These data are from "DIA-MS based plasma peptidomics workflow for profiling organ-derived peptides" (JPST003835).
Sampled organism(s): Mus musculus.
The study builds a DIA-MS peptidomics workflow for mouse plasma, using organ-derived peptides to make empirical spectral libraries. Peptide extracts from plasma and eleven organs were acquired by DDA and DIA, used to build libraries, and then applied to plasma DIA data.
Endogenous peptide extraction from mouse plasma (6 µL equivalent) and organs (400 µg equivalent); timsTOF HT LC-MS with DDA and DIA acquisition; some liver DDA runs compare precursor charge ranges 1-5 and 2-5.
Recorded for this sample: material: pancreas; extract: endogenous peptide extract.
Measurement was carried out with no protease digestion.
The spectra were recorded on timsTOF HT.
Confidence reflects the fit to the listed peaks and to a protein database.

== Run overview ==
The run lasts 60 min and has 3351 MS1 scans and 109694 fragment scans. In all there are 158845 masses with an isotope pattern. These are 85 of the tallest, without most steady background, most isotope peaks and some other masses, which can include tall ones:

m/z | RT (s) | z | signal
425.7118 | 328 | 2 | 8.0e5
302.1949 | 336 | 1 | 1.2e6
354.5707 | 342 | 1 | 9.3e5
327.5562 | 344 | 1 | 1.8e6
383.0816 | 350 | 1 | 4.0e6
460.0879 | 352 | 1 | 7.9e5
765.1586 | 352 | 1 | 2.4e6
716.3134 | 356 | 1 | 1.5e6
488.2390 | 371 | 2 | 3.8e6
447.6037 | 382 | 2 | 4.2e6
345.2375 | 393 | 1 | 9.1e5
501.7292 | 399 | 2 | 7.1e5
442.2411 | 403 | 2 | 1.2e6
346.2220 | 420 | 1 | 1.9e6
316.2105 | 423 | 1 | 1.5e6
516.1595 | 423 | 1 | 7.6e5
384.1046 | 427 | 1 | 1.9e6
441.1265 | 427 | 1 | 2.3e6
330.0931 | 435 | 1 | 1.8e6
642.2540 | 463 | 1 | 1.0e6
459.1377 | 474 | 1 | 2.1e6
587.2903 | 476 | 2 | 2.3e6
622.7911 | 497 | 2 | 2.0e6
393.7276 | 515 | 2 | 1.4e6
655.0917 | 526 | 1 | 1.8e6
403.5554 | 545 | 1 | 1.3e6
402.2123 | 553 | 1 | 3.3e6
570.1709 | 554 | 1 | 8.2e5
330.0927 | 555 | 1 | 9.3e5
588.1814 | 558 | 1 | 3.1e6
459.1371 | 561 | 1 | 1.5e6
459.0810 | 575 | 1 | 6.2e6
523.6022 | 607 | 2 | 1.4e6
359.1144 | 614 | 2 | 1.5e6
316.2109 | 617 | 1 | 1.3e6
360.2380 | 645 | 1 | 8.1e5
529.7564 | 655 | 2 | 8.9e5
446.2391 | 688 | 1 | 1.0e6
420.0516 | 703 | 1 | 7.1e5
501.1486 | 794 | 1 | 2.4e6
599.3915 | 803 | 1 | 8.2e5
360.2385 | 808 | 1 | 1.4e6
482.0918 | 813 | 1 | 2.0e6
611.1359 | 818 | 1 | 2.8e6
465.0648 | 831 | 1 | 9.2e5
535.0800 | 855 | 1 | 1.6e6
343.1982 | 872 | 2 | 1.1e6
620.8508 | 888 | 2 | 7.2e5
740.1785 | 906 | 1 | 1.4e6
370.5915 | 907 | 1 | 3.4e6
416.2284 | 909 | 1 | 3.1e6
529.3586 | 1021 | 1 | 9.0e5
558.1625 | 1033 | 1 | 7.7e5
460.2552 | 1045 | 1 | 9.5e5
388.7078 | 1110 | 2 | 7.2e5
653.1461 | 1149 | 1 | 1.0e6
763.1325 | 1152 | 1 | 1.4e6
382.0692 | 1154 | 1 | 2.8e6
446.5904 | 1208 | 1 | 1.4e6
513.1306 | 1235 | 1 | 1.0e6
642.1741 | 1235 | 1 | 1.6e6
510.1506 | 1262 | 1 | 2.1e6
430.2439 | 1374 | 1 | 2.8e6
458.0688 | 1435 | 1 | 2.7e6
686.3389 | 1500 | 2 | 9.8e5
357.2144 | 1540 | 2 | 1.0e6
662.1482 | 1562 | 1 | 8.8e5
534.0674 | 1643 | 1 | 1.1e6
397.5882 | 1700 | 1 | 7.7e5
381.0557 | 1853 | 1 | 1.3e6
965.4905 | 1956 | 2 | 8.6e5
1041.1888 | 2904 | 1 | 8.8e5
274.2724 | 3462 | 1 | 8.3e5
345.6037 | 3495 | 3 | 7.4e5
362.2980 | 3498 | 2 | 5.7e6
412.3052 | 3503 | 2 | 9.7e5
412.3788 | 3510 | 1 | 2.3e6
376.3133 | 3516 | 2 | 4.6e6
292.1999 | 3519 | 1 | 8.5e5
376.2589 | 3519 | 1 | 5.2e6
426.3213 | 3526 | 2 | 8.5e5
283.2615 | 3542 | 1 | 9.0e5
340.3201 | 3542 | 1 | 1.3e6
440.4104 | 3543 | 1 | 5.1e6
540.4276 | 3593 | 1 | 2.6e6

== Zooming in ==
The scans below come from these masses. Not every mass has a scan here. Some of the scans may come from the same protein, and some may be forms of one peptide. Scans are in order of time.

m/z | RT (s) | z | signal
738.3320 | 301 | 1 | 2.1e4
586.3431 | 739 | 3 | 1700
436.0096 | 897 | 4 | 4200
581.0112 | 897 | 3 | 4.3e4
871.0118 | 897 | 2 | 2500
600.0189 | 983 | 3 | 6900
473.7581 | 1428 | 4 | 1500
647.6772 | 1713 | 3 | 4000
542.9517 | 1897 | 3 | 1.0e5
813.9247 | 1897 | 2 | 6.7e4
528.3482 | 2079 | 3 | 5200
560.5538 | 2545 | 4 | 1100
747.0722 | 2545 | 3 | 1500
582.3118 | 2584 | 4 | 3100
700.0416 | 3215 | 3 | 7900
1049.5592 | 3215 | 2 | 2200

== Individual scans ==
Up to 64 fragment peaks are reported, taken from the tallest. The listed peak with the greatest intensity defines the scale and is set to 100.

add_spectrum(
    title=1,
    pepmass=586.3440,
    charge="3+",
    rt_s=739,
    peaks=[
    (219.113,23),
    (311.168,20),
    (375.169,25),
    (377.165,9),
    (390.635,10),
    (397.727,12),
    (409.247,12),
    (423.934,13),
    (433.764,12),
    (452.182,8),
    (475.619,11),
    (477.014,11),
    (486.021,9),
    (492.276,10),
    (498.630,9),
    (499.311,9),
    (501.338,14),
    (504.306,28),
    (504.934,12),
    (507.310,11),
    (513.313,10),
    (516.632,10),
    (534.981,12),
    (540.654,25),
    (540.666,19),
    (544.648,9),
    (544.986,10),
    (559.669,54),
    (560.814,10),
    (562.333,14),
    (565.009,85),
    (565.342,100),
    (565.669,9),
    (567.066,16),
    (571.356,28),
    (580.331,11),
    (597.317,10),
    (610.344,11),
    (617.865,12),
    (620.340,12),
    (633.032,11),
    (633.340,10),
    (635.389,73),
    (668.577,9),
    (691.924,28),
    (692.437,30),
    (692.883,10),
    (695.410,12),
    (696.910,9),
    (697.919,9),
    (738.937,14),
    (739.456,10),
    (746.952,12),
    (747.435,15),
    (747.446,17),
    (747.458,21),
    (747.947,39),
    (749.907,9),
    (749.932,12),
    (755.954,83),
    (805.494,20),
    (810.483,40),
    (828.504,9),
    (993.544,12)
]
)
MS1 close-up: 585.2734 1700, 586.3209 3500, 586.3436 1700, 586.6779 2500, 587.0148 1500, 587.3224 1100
Sequence: M[Oxidation]VQLGAKGKAQQQILK (very strong, 99%)
From: Serpin I2 (Serpini2, Q9JK88)
Ion assignments:
219.11 → a2
375.17 → b3
492.28 → b10-17^2+
501.34 → y4
504.31 → y14^3+
507.31 → y9^2+
565.01 → p-64^3+
565.34 → p-64^3+ isotope
571.36 → y10^2+
580.33 → p-18^3+
620.34 → b12-17^2+
635.39 → y12^2+
691.92 → y13^2+
692.88 → b13^2+
747.45 → y14-17^2+
755.95 → y14^2+
805.49 → y15^2+
828.50 → y7

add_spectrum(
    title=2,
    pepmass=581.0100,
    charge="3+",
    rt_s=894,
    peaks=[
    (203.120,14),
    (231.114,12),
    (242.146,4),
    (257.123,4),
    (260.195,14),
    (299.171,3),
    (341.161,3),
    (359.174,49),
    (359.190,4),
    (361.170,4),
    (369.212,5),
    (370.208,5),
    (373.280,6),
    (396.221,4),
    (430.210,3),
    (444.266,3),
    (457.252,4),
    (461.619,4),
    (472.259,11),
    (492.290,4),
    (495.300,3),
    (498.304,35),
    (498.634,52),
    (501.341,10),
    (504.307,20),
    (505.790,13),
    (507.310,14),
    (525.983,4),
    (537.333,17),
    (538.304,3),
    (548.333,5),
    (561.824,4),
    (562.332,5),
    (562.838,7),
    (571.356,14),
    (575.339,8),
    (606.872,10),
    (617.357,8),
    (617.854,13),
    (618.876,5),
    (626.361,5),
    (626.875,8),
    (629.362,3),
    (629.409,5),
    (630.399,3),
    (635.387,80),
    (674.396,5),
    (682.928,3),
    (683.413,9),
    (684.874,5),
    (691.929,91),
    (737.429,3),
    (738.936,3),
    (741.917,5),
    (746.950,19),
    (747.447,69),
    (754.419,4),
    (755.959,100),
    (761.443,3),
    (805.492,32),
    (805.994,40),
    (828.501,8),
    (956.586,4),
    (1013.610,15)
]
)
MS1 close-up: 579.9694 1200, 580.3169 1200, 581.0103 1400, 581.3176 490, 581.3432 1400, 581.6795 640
Relative to scan 1, this peptide measures about 16.00 Da lighter. The peaks in common include that scan's y7, y9^2+, y10^2+, y12^2+, y13^2+, y14^2+, y14^3+ and y15^2+. Moved by the same mass, divided by the ion's charge: scan 1's b3 to 359.17, b13^2+ to 684.87.
Sequence: MVQLGAKGKAQQQILK (very strong, 99%)
From: Serpin I2 (Serpini2, Q9JK88)
Ion assignments:
203.12 → a2
231.11 → b2
257.12 → QQ internal
260.20 → y2
299.17 → QLG internal
341.16 → b3-18
359.17 → b3
370.21 → QQI internal
373.28 → y3
444.27 → a4
461.62 → y13^3+
472.26 → b4
501.34 → y4
504.31 → y14^3+
507.31 → y9^2+
537.33 → y15^3+
562.84 → y10-17^2+
571.36 → y10^2+
575.34 → p-17^3+
606.87 → y11^2+
626.88 → y12-17^2+
629.41 → y5
635.39 → y12^2+
683.41 → y13-17^2+
684.87 → b13^2+
691.93 → y13^2+
747.45 → y14-17^2+
755.96 → y14^2+
805.49 → y15^2+
805.99 → y15^2+ isotope
828.50 → y7
956.59 → y8
1013.61 → y9

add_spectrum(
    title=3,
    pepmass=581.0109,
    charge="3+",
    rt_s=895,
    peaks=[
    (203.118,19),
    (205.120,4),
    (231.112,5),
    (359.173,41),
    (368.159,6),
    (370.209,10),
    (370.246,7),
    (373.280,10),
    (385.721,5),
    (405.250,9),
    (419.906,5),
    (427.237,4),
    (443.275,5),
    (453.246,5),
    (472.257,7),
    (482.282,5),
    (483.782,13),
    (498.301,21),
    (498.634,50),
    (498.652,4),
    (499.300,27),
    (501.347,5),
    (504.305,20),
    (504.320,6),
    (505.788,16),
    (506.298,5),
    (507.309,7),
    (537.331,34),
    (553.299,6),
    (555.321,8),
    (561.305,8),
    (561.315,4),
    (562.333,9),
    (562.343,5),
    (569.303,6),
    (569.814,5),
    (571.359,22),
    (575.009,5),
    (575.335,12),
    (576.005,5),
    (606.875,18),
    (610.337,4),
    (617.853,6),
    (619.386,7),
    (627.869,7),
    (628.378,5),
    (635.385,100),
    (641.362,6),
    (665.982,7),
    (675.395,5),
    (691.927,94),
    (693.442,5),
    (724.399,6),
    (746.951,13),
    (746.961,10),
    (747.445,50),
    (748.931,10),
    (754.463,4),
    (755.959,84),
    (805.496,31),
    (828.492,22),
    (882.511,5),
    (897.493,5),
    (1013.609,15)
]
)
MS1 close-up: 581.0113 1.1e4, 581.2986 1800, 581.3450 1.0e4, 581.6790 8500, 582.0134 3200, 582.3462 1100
Same precursor as scan 2 and at about the same time. The peaks in common include scan 2's y10^2+, y11^2+, y12^2+, y13^2+, y14^2+, y14^3+, y15^2+ and y15^3+.
Sequence: MVQLGAKGKAQQQILK (very strong, 99%)
From: Serpin I2 (Serpini2, Q9JK88)
Ion assignments:
203.12 → a2
231.11 → b2
359.17 → b3
370.21 → QQI internal
370.25 → LGAK internal
373.28 → y3
472.26 → b4
483.78 → b10-18^2+
501.35 → y4
504.31 → y14^3+
507.31 → y9^2+
537.33 → y15^3+
571.36 → y10^2+
575.01 → p-18^3+
575.34 → p-17^3+
606.88 → y11^2+
635.39 → y12^2+
691.93 → y13^2+
747.45 → y14-17^2+
755.96 → y14^2+
805.50 → y15^2+
828.49 → y7
1013.61 → y9

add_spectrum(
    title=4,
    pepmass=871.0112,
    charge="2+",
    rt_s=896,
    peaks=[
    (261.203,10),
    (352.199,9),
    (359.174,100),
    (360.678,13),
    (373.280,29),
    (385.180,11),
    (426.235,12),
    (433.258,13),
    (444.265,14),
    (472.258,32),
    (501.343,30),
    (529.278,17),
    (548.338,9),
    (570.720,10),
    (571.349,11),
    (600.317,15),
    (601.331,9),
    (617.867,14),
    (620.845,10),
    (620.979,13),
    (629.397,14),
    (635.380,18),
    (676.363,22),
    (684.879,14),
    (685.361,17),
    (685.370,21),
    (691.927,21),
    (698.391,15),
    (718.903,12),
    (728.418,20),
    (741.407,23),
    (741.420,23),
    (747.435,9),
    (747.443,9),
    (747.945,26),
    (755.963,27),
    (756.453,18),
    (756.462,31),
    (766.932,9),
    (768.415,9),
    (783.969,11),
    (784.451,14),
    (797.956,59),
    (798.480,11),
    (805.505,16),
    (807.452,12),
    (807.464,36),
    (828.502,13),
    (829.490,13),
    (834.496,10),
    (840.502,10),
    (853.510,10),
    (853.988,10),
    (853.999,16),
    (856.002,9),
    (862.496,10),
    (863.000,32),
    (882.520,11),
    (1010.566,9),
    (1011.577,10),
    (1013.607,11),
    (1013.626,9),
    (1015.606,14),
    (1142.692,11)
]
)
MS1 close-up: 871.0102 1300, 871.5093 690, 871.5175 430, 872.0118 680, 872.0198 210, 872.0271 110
The same neutral mass as scan 2, at another charge and at about the same time. The peaks in common include that scan's y5, y7, y9, y10^2+, y12^2+, y13^2+, y14^2+ and y15^2+.
Sequence: MVQLGAKGKAQQQILK (very strong, 99%)
From: Serpin I2 (Serpini2, Q9JK88)
Ion assignments:
359.17 → b3
373.28 → y3
385.18 → QQQ internal
444.27 → a4
472.26 → b4
501.34 → y4
529.28 → b5
571.35 → y10^2+
600.32 → b6
620.85 → b12^2+
629.40 → y5
635.38 → y12^2+
676.36 → b13-17^2+
684.88 → b13^2+
691.93 → y13^2+
728.42 → b7
741.42 → b14^2+
747.44 → y14-17^2+
755.96 → y14^2+
756.46 → y14^2+ isotope
768.42 → b8-17
797.96 → b15^2+
805.51 → y15^2+
828.50 → y7
862.50 → p-17^2+
1013.61 → y9

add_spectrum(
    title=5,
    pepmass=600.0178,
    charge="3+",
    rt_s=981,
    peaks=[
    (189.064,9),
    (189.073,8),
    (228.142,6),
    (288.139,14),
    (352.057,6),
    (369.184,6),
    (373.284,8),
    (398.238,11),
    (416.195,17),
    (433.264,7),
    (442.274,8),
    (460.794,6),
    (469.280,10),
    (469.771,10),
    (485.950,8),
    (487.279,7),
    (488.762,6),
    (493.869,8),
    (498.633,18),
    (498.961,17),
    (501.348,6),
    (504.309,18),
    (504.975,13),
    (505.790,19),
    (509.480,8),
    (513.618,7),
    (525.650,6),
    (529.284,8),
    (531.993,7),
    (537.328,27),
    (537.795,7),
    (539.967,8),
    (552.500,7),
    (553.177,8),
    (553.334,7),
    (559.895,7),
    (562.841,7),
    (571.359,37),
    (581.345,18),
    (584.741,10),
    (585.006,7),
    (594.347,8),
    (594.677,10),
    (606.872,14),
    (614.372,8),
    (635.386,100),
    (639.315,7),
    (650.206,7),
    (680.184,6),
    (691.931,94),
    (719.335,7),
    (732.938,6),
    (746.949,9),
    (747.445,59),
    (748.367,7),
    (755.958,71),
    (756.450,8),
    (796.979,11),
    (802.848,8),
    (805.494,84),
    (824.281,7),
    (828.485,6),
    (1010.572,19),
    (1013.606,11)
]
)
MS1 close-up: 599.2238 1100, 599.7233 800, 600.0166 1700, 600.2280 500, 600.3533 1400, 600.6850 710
Relative to scan 3, this peptide measures about 57.02 Da heavier. Shared peaks include that scan's y10^2+, y11^2+, y12^2+, y13^2+, y14^2+, y14^3+, y15^2+ and y15^3+. Moved by the same mass: that scan's b2 to 288.14 (b3 here), b3 to 416.20 (b4 here), b4 to 529.28 (b5 here).
Sequence: GMVQLGAKGKAQQQILK (very strong, 99%)
From: Serpin I2 (Serpini2, Q9JK88)
Ion assignments:
189.07 → b2
288.14 → b3
373.28 → y3
398.24 → VQLG internal
416.20 → b4
501.35 → y4
504.31 → y14^3+
529.28 → b5
537.33 → y15^3+
562.84 → y10-17^2+
571.36 → y10^2+
594.35 → p-17^3+
594.68 → p-17^3+ isotope
606.87 → y11^2+
635.39 → y12^2+
691.93 → y13^2+
747.45 → y14-17^2+
755.96 → y14^2+
796.98 → y15-17^2+
805.49 → y15^2+
828.49 → y7
1013.61 → y9

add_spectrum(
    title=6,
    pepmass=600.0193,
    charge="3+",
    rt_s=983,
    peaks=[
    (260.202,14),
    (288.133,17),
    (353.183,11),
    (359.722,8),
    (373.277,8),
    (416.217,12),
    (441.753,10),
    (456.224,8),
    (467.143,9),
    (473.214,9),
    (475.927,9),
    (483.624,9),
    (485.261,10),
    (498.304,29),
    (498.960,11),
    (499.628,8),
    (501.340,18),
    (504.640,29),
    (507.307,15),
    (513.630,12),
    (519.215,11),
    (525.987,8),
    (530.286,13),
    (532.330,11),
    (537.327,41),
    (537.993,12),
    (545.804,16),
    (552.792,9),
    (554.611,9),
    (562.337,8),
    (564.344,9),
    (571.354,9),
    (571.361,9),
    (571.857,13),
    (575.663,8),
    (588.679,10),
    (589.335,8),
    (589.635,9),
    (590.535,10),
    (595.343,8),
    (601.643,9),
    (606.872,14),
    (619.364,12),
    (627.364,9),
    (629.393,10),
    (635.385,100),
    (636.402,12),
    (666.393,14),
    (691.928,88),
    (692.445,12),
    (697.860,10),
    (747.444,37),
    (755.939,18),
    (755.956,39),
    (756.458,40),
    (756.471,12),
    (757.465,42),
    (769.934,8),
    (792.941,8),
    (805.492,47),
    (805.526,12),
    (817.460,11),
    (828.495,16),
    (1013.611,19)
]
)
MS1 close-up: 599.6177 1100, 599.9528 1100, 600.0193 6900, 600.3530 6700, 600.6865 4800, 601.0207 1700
The same precursor as scan 5 and at about the same time. The peaks in common include scan 5's y9, y10^2+, y11^2+, y12^2+, y13^2+, y14^2+, y15^2+ and y15^3+.
Sequence: GMVQLGAKGKAQQQILK (very strong, 99%)
From: Serpin I2 (Serpini2, Q9JK88)
Ion assignments:
288.13 → b3
373.28 → y3
456.22 → AQQQ internal
501.34 → y4
507.31 → y9^2+
537.33 → y15^3+
571.35 → y10^2+
606.87 → y11^2+
629.39 → y5
635.39 → y12^2+
691.93 → y13^2+
747.44 → y14-17^2+
755.96 → y14^2+
756.46 → y14^2+ isotope
757.47 → y6
769.93 → b15^2+
805.49 → y15^2+
817.46 → b16-18^2+
828.50 → y7
1013.61 → y9

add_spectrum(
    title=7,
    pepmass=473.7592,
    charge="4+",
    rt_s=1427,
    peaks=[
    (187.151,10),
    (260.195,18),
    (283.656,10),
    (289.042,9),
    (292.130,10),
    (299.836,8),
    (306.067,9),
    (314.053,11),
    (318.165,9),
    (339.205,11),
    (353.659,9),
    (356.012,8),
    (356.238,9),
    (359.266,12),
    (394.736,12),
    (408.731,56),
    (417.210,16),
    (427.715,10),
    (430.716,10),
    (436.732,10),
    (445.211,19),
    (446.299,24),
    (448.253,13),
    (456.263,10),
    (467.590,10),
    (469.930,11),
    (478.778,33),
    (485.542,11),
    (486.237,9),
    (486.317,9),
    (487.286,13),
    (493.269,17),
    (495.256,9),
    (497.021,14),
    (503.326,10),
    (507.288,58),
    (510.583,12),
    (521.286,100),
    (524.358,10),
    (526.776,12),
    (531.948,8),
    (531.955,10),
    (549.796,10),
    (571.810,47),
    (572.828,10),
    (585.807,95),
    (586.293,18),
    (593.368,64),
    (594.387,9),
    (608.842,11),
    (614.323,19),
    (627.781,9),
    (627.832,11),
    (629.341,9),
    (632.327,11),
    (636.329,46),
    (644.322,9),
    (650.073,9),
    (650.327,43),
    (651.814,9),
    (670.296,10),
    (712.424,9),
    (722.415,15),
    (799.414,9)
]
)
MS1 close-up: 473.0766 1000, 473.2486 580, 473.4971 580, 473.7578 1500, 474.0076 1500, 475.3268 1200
Sequence: TLRMRGTPAGEEFSVLK (strong, 90%)
From: Serpin I2 (Serpini2, Q9JK88)
Ion assignments:
260.20 → y2
359.27 → y3
408.73 → b7^2+
446.30 → y4
448.25 → b8-18^2+
521.29 → b10^2+
585.81 → b11^2+
593.37 → y5
650.33 → b12^2+
722.42 → y6

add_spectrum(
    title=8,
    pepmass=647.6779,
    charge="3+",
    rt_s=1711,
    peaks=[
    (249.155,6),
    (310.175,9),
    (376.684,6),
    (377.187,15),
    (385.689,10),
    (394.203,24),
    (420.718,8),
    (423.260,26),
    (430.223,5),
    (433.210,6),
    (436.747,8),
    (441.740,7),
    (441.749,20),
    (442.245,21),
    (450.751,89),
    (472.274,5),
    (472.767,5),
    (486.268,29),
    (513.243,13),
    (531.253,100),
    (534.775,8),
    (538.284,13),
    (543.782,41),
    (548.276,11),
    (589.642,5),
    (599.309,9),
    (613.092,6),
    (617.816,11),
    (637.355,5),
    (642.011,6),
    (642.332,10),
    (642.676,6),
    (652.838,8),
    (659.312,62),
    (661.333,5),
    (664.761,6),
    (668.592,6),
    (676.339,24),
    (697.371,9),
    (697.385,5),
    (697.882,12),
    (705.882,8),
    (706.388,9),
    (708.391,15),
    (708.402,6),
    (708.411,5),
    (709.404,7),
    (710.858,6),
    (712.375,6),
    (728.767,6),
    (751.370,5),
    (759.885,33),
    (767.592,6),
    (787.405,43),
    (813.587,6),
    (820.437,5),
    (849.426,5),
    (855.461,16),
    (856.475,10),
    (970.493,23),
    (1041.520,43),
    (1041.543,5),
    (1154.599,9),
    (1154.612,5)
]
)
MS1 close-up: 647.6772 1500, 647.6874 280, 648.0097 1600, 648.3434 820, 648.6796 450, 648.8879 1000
Sequence: SRATDQKIADFAVDLYK (very strong, 99%)
From: Serpin I2 (Serpini2, Q9JK88)
Ion assignments:
310.18 → y2
385.69 → b7-17^2+
394.20 → b7^2+
423.26 → y3
433.21 → DFAV internal
441.74 → b8-18^2+
450.75 → b8^2+
486.27 → b9^2+
513.24 → b5-18
531.25 → b5
534.78 → b10-18^2+
538.28 → y4
543.78 → b10^2+
637.36 → y5
642.01 → p-17^3+
652.84 → b12^2+
659.31 → b6
697.37 → y12-17^2+
705.88 → y12^2+
706.39 → y12^2+ isotope
708.39 → y6
751.37 → b14-17^2+
759.89 → b14^2+
787.41 → b7
849.43 → y15^2+
855.46 → y7
970.49 → y8
1041.52 → y9
1154.61 → y10

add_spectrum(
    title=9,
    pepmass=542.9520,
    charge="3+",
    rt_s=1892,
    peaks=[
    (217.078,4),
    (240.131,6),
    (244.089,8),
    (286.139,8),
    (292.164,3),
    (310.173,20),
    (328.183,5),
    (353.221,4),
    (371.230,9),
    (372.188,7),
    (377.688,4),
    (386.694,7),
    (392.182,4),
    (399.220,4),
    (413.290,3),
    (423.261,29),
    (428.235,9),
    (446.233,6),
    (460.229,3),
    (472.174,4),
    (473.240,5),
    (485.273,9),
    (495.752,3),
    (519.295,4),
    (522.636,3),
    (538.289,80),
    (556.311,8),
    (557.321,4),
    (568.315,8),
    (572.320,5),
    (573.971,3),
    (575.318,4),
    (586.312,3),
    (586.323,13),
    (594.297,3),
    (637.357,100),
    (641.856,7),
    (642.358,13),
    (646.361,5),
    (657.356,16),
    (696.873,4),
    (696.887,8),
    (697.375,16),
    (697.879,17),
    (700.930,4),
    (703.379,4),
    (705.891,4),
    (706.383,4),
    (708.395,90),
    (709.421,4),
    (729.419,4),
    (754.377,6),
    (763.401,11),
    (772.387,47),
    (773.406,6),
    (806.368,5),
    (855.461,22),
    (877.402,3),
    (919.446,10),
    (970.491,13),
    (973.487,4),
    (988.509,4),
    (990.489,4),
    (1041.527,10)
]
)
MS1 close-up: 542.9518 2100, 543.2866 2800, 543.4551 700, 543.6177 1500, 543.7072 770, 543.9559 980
Against scan 8, the neutral mass is about 314.18 Da lighter. The peaks in common include scan 8's y3, y4, y5, y6, y7, y8, y9 and y12^2+. Moved by the same mass, divided by the ion's charge: scan 8's b5 to 217.08 (b2 here), b10^2+ to 386.69 (b7^2+ here), b12^2+ to 495.75 (b9^2+ here).
Sequence: TDQKIADFAVDLYK (very strong, 99%)
From: Serpin I2 (Serpini2, Q9JK88)
Ion assignments:
217.08 → b2
286.14 → AVD internal
292.16 → y2-18
310.17 → y2
372.19 → DQK internal
377.69 → b7-18^2+
386.69 → b7^2+
392.18 → DLY internal
423.26 → y3
428.24 → y7^2+
460.23 → b8^2+
473.24 → b4
485.27 → DQKI internal
495.75 → b9^2+
538.29 → y4
568.32 → b5-18
586.32 → b5
637.36 → y5
641.86 → y11^2+
657.36 → b6
696.87 → y12-18^2+
697.38 → y12-17^2+
697.88 → y12-17^2+ isotope
705.89 → y12^2+
708.40 → y6
754.38 → b7-18
763.40 → y13^2+
772.39 → b7
855.46 → y7
919.45 → b8
970.49 → y8
990.49 → b9
1041.53 → y9

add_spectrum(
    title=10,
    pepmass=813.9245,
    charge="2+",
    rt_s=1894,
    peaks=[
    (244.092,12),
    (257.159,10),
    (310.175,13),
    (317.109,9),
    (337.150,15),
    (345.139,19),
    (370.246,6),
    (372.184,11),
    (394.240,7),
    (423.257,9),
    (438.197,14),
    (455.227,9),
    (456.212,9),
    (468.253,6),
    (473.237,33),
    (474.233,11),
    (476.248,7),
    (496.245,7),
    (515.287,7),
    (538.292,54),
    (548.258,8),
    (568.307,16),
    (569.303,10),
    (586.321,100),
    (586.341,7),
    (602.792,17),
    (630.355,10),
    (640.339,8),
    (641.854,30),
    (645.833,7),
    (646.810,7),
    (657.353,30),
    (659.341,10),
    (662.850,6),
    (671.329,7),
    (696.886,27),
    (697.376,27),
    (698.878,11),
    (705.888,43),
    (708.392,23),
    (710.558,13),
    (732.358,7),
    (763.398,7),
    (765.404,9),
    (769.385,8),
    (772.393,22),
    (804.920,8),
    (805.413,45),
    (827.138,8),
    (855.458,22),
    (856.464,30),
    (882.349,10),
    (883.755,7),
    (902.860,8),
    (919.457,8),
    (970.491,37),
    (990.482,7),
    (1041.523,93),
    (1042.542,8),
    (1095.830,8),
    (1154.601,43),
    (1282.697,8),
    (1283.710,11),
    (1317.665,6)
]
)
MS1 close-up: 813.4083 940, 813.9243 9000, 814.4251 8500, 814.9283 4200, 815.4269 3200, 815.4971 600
The same neutral mass as scan 9, at another charge and at about the same time. Recurring here: that scan's y4, y6, y7, y8, y9, y11^2+, y12^2+ and y13^2+.
Sequence: TDQKIADFAVDLYK (very strong, 99%)
From: Serpin I2 (Serpini2, Q9JK88)
Ion assignments:
244.09 → DQ internal
257.16 → QK internal
310.18 → y2
345.14 → b3
370.25 → QKI internal
372.18 → DQK internal
423.26 → y3
455.23 → b4-18
456.21 → b4-17
473.24 → b4
538.29 → y4
568.31 → b5-18
569.30 → b5-17
586.32 → b5
602.79 → b11^2+
640.34 → b6-17
641.85 → y11^2+
657.35 → b6
659.34 → b12^2+
696.89 → y12-18^2+
697.38 → y12-17^2+
705.89 → y12^2+
708.39 → y6
732.36 → b13-17^2+
763.40 → y13^2+
772.39 → b7
804.92 → p-18^2+
805.41 → p-17^2+
855.46 → y7
919.46 → b8
970.49 → y8
990.48 → b9
1041.52 → y9
1154.60 → y10
1282.70 → y11
1283.71 → y11 isotope
1317.67 → b12

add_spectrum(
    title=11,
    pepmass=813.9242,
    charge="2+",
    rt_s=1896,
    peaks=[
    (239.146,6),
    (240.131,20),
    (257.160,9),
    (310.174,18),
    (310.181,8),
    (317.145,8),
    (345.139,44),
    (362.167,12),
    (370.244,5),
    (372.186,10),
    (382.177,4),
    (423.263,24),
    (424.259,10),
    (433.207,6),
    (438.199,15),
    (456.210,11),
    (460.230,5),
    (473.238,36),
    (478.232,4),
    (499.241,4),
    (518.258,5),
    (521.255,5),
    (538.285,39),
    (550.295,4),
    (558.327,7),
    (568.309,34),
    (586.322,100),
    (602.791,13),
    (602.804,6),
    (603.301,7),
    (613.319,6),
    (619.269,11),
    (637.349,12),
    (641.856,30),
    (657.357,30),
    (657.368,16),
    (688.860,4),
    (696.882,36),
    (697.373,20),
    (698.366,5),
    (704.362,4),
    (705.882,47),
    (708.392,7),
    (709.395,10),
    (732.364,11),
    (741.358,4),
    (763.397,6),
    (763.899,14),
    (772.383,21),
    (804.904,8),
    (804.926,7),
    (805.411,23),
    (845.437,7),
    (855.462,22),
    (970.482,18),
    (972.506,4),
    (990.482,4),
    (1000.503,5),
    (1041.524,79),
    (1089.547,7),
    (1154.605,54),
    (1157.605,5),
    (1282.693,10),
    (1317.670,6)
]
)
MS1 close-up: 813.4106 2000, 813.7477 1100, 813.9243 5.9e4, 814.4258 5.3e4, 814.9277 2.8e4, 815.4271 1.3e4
Same neutral mass as scan 9, at another charge and at about the same time. Shared peaks include that scan's y5, y6, y7, y8, y9, y11^2+, y12^2+ and y13^2+.
Sequence: TDQKIADFAVDLYK (very strong, 99%)
From: Serpin I2 (Serpini2, Q9JK88)
Ion assignments:
257.16 → QK internal
310.17 → y2
317.15 → a3
345.14 → b3
370.24 → QKI internal
372.19 → DQK internal
423.26 → y3
433.21 → DFAV internal
456.21 → b4-17
460.23 → b8^2+
473.24 → b4
521.26 → y4-17
538.29 → y4
558.33 → a5
568.31 → b5-18
586.32 → b5
602.79 → b11^2+
637.35 → y5
641.86 → y11^2+
657.36 → b6
696.88 → y12-18^2+
697.37 → y12-17^2+
705.88 → y12^2+
708.39 → y6
732.36 → b13-17^2+
763.40 → y13^2+
772.38 → b7
804.93 → p-18^2+
805.41 → p-17^2+
855.46 → y7
970.48 → y8
990.48 → b9
1041.52 → y9
1089.55 → b10
1154.61 → y10
1282.69 → y11
1317.67 → b12

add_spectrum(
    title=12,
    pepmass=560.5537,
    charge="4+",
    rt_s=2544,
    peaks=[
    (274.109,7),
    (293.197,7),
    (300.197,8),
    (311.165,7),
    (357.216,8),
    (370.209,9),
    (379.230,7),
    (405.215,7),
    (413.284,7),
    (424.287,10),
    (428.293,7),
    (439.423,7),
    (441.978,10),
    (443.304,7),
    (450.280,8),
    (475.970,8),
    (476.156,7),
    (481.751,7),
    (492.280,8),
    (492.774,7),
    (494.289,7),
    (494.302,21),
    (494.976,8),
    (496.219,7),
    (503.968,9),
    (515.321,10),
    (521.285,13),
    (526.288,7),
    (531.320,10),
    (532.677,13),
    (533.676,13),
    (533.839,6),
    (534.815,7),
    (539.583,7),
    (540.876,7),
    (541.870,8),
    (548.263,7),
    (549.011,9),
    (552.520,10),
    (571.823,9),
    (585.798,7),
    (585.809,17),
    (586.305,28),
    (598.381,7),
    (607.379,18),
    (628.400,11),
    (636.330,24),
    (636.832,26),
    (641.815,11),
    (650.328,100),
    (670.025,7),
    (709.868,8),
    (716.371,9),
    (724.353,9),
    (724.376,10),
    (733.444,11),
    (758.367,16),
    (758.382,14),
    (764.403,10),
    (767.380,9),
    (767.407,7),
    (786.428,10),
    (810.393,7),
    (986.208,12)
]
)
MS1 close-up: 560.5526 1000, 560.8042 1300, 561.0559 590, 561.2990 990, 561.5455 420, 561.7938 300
Compared with scan 7, the neutral mass is about 347.18 Da heavier. Recurring here: that scan's b10^2+, b11^2+ and b12^2+. Moved by the same mass: that scan's y2 to 607.38 (y5 here).
Sequence: TLRMRGTPAGEEFSVLKSLF (strong, 90%)
From: Serpin I2 (Serpini2, Q9JK88)
Ion assignments:
492.77 → b9^2+
494.30 → y4
521.29 → b10^2+
526.29 → y9-18^2+
585.81 → b11^2+
607.38 → y5
641.82 → b12-17^2+
650.33 → b12^2+
758.37 → b14-18^2+
767.38 → b14^2+

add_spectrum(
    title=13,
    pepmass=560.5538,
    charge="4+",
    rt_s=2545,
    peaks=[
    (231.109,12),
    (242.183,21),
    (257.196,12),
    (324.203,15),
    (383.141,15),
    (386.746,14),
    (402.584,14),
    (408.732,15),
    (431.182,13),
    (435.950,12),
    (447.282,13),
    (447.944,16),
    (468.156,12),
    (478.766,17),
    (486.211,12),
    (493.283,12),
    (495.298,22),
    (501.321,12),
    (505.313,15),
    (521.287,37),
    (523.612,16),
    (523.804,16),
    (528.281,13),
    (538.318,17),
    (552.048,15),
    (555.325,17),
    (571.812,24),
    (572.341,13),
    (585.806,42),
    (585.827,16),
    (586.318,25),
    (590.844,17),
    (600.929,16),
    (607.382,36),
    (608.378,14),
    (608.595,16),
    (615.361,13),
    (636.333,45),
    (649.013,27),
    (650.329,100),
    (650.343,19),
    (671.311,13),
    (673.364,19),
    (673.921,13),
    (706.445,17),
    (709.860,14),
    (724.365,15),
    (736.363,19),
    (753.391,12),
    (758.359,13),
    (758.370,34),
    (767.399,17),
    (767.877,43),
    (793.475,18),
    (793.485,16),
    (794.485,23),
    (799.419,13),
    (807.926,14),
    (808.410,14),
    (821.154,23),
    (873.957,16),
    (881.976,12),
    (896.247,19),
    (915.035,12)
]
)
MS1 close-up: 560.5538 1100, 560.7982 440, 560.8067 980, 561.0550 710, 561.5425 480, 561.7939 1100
The same precursor as scan 12 and at about the same time. Recurring here: that scan's b10^2+, b11^2+, b12^2+ and y5.
Sequence: TLRMRGTPAGEEFSVLKSLF (strong, 90%)
From: Serpin I2 (Serpini2, Q9JK88)
Ion assignments:
408.73 → b7^2+
521.29 → b10^2+
585.81 → b11^2+
607.38 → y5
650.33 → b12^2+
706.45 → y6
758.37 → b14-18^2+
793.49 → y7
799.42 → b7-17
808.41 → b15-17^2+

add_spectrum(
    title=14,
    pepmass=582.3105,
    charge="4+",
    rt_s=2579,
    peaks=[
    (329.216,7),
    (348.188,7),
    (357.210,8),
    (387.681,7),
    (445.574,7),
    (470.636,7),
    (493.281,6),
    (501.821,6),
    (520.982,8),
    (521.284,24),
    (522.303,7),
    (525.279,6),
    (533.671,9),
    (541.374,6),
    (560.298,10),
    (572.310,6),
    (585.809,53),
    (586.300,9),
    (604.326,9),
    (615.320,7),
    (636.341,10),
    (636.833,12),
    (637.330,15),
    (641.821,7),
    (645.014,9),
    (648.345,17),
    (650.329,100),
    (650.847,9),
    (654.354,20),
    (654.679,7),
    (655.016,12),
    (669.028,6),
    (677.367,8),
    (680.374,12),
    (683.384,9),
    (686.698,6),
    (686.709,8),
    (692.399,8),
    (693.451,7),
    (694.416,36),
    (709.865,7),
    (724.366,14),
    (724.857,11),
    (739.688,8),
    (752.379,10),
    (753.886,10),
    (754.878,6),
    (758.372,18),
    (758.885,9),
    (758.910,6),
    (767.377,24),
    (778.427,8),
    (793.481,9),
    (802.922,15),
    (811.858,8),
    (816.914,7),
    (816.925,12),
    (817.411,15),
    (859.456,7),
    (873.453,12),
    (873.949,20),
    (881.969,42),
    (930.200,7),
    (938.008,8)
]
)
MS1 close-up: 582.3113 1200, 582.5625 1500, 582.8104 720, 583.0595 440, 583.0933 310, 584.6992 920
Compared with scan 13, the neutral mass is about 87.03 Da heavier. The peaks in common include scan 13's b10^2+, b11^2+ and b12^2+. Moved by the same mass: that scan's y5 to 694.42 (y6 here), y6 to 793.48 (y7 here).
Sequence: TLRMRGTPAGEEFSVLKSLFS (strong, 90%)
From: Serpin I2 (Serpini2, Q9JK88)
Ion assignments:
348.19 → y3-18
521.28 → b10^2+
585.81 → b11^2+
641.82 → b12-17^2+
650.33 → b12^2+
654.35 → b18^3+
694.42 → y6
758.37 → b14-18^2+
767.38 → b14^2+
793.48 → y7
816.91 → b15^2+
873.45 → b16^2+
873.95 → b16^2+ isotope

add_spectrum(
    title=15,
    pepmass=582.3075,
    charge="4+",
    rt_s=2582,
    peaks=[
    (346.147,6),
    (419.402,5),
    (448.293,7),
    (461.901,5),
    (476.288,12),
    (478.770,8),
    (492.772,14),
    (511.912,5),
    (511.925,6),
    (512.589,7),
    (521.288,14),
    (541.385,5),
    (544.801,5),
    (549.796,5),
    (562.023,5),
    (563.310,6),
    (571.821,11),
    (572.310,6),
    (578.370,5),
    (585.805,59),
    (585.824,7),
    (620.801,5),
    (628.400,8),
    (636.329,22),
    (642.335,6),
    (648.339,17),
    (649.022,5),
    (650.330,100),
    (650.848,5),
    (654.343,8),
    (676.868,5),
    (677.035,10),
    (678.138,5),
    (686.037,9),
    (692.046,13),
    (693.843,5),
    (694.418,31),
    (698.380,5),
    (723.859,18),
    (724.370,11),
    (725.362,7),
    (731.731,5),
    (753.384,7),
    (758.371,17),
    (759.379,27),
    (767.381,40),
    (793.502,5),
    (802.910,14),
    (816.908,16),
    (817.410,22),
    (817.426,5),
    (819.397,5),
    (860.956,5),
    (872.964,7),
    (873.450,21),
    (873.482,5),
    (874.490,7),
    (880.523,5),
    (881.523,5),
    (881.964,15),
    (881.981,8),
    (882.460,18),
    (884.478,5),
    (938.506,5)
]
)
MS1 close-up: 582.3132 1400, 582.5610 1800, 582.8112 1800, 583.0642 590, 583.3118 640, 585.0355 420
The same precursor as scan 14 and at about the same time. The peaks in common include scan 14's b10^2+, b11^2+, b12^2+, b14^2+, b15^2+, b16^2+, b18^3+ and y6.
Sequence: TLRMRGTPAGEEFSVLKSLFS (strong, 90%)
From: Serpin I2 (Serpini2, Q9JK88)
Ion assignments:
476.29 → KSLF internal
492.77 → b9^2+
511.93 → b14^3+
521.29 → b10^2+
563.31 → y5-18
585.81 → b11^2+
650.33 → b12^2+
654.34 → b18^3+
692.05 → b19^3+
694.42 → y6
698.38 → b6-17
723.86 → b13^2+
758.37 → b14-18^2+
767.38 → b14^2+
816.91 → b15^2+
817.41 → b15^2+ isotope
873.45 → b16^2+
880.52 → y8
881.52 → y8 isotope

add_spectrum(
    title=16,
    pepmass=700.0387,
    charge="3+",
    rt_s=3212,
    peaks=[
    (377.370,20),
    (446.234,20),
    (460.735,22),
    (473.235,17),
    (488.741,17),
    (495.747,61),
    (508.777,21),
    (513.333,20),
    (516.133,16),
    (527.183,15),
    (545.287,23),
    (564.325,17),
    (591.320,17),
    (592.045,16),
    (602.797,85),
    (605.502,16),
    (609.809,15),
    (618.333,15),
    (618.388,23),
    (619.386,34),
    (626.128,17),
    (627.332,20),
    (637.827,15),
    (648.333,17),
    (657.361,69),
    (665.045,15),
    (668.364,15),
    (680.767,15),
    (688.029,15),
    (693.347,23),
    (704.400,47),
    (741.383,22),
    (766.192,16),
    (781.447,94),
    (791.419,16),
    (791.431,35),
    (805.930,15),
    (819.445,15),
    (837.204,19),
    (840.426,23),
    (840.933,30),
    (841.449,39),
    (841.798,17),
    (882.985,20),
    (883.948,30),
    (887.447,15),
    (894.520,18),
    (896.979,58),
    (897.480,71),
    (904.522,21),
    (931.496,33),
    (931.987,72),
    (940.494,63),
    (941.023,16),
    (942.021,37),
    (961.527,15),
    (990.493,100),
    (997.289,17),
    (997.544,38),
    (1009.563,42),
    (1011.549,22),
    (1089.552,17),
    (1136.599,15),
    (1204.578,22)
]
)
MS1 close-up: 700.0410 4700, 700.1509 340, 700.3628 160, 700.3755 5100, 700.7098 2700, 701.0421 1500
Compared with scan 10, this peptide measures about 471.26 Da heavier. The peaks in common include scan 10's b4, b6, b9 and b11^2+. Moved by the same mass: that scan's y2 to 781.45 (y7 here), y3 to 894.52 (y8 here), y4 to 1009.56 (y9 here).
Sequence: TDQKIADFAVDLYKAISLS (very strong, 99%)
From: Serpin I2 (Serpini2, Q9JK88)
Ion assignments:
473.24 → b4
495.75 → b9^2+
545.29 → b10^2+
602.80 → b11^2+
618.39 → y6
657.36 → b6
781.45 → y7
840.43 → b15^2+
840.93 → b15^2+ isotope
894.52 → y8
896.98 → b16^2+
897.48 → b16^2+ isotope
931.50 → b17-18^2+
931.99 → b17-17^2+
940.49 → b17^2+
990.49 → b9
1009.56 → y9
1089.55 → b10
1204.58 → b11

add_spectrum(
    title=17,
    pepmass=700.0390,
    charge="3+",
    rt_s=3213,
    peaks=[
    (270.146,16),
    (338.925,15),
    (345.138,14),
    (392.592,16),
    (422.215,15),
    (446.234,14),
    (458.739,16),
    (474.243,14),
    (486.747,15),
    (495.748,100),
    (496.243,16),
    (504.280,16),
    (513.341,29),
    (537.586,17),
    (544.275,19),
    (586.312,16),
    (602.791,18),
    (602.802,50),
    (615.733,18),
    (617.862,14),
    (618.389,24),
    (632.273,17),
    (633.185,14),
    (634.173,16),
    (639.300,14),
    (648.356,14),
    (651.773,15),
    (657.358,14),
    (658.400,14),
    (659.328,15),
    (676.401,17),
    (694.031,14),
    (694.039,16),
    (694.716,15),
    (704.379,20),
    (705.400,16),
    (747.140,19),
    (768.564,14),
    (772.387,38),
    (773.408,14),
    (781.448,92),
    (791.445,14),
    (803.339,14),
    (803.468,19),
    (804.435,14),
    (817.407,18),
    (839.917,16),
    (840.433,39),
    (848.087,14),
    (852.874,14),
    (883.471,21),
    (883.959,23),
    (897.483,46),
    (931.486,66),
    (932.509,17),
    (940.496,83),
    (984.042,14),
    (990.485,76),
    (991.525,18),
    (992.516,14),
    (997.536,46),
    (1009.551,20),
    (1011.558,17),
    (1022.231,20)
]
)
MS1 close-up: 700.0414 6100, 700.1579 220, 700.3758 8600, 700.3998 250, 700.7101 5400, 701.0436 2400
The same precursor as scan 16 and at about the same time. The peaks in common include that scan's b9, b9^2+, b11^2+, b15^2+, b17^2+, y6, y7 and y9.
Sequence: TDQKIADFAVDLYKAISLS (very strong, 99%)
From: Serpin I2 (Serpini2, Q9JK88)
Ion assignments:
345.14 → b3
486.75 → b9-18^2+
495.75 → b9^2+
586.31 → b5
602.79 → b11^2+
618.39 → y6
657.36 → b6
659.33 → b12^2+
694.04 → p-18^3+
772.39 → b7
781.45 → y7
804.44 → y15-18^2+
840.43 → b15^2+
931.49 → b17-18^2+
932.51 → y17-18^2+
940.50 → b17^2+
990.49 → b9
992.52 → y9-17
1009.55 → y9

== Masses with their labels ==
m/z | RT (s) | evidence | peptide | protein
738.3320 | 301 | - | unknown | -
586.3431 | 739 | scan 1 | M[Oxidation]VQLGAKGKAQQQILK | Serpini2
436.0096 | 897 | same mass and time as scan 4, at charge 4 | MVQLGAKGKAQQQILK | Serpini2
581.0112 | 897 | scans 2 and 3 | MVQLGAKGKAQQQILK | Serpini2
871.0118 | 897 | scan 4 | MVQLGAKGKAQQQILK | Serpini2
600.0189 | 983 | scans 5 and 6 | GMVQLGAKGKAQQQILK | Serpini2
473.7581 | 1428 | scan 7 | TLRMRGTPAGEEFSVLK | Serpini2
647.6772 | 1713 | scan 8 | SRATDQKIADFAVDLYK | Serpini2
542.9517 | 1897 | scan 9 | TDQKIADFAVDLYK | Serpini2
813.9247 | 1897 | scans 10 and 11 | TDQKIADFAVDLYK | Serpini2
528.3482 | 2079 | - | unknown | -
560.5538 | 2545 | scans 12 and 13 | TLRMRGTPAGEEFSVLKSLF | Serpini2
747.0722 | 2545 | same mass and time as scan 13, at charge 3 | TLRMRGTPAGEEFSVLKSLF | Serpini2
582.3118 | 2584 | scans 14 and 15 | TLRMRGTPAGEEFSVLKSLFS | Serpini2
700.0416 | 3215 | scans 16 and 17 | TDQKIADFAVDLYKAISLS | Serpini2
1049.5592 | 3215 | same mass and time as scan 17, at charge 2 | TDQKIADFAVDLYKAISLS | Serpini2

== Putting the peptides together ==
- Scans 1, 2, 3, 4, 5, 6, 7, 8, 9, 10, 11, 12, 13, 14, 15, 16 and 17: 8 peptides of Serpin I2 (Serpini2, Q9JK88). These scans cover residues 19-40 and 57-94 of its 405 residues.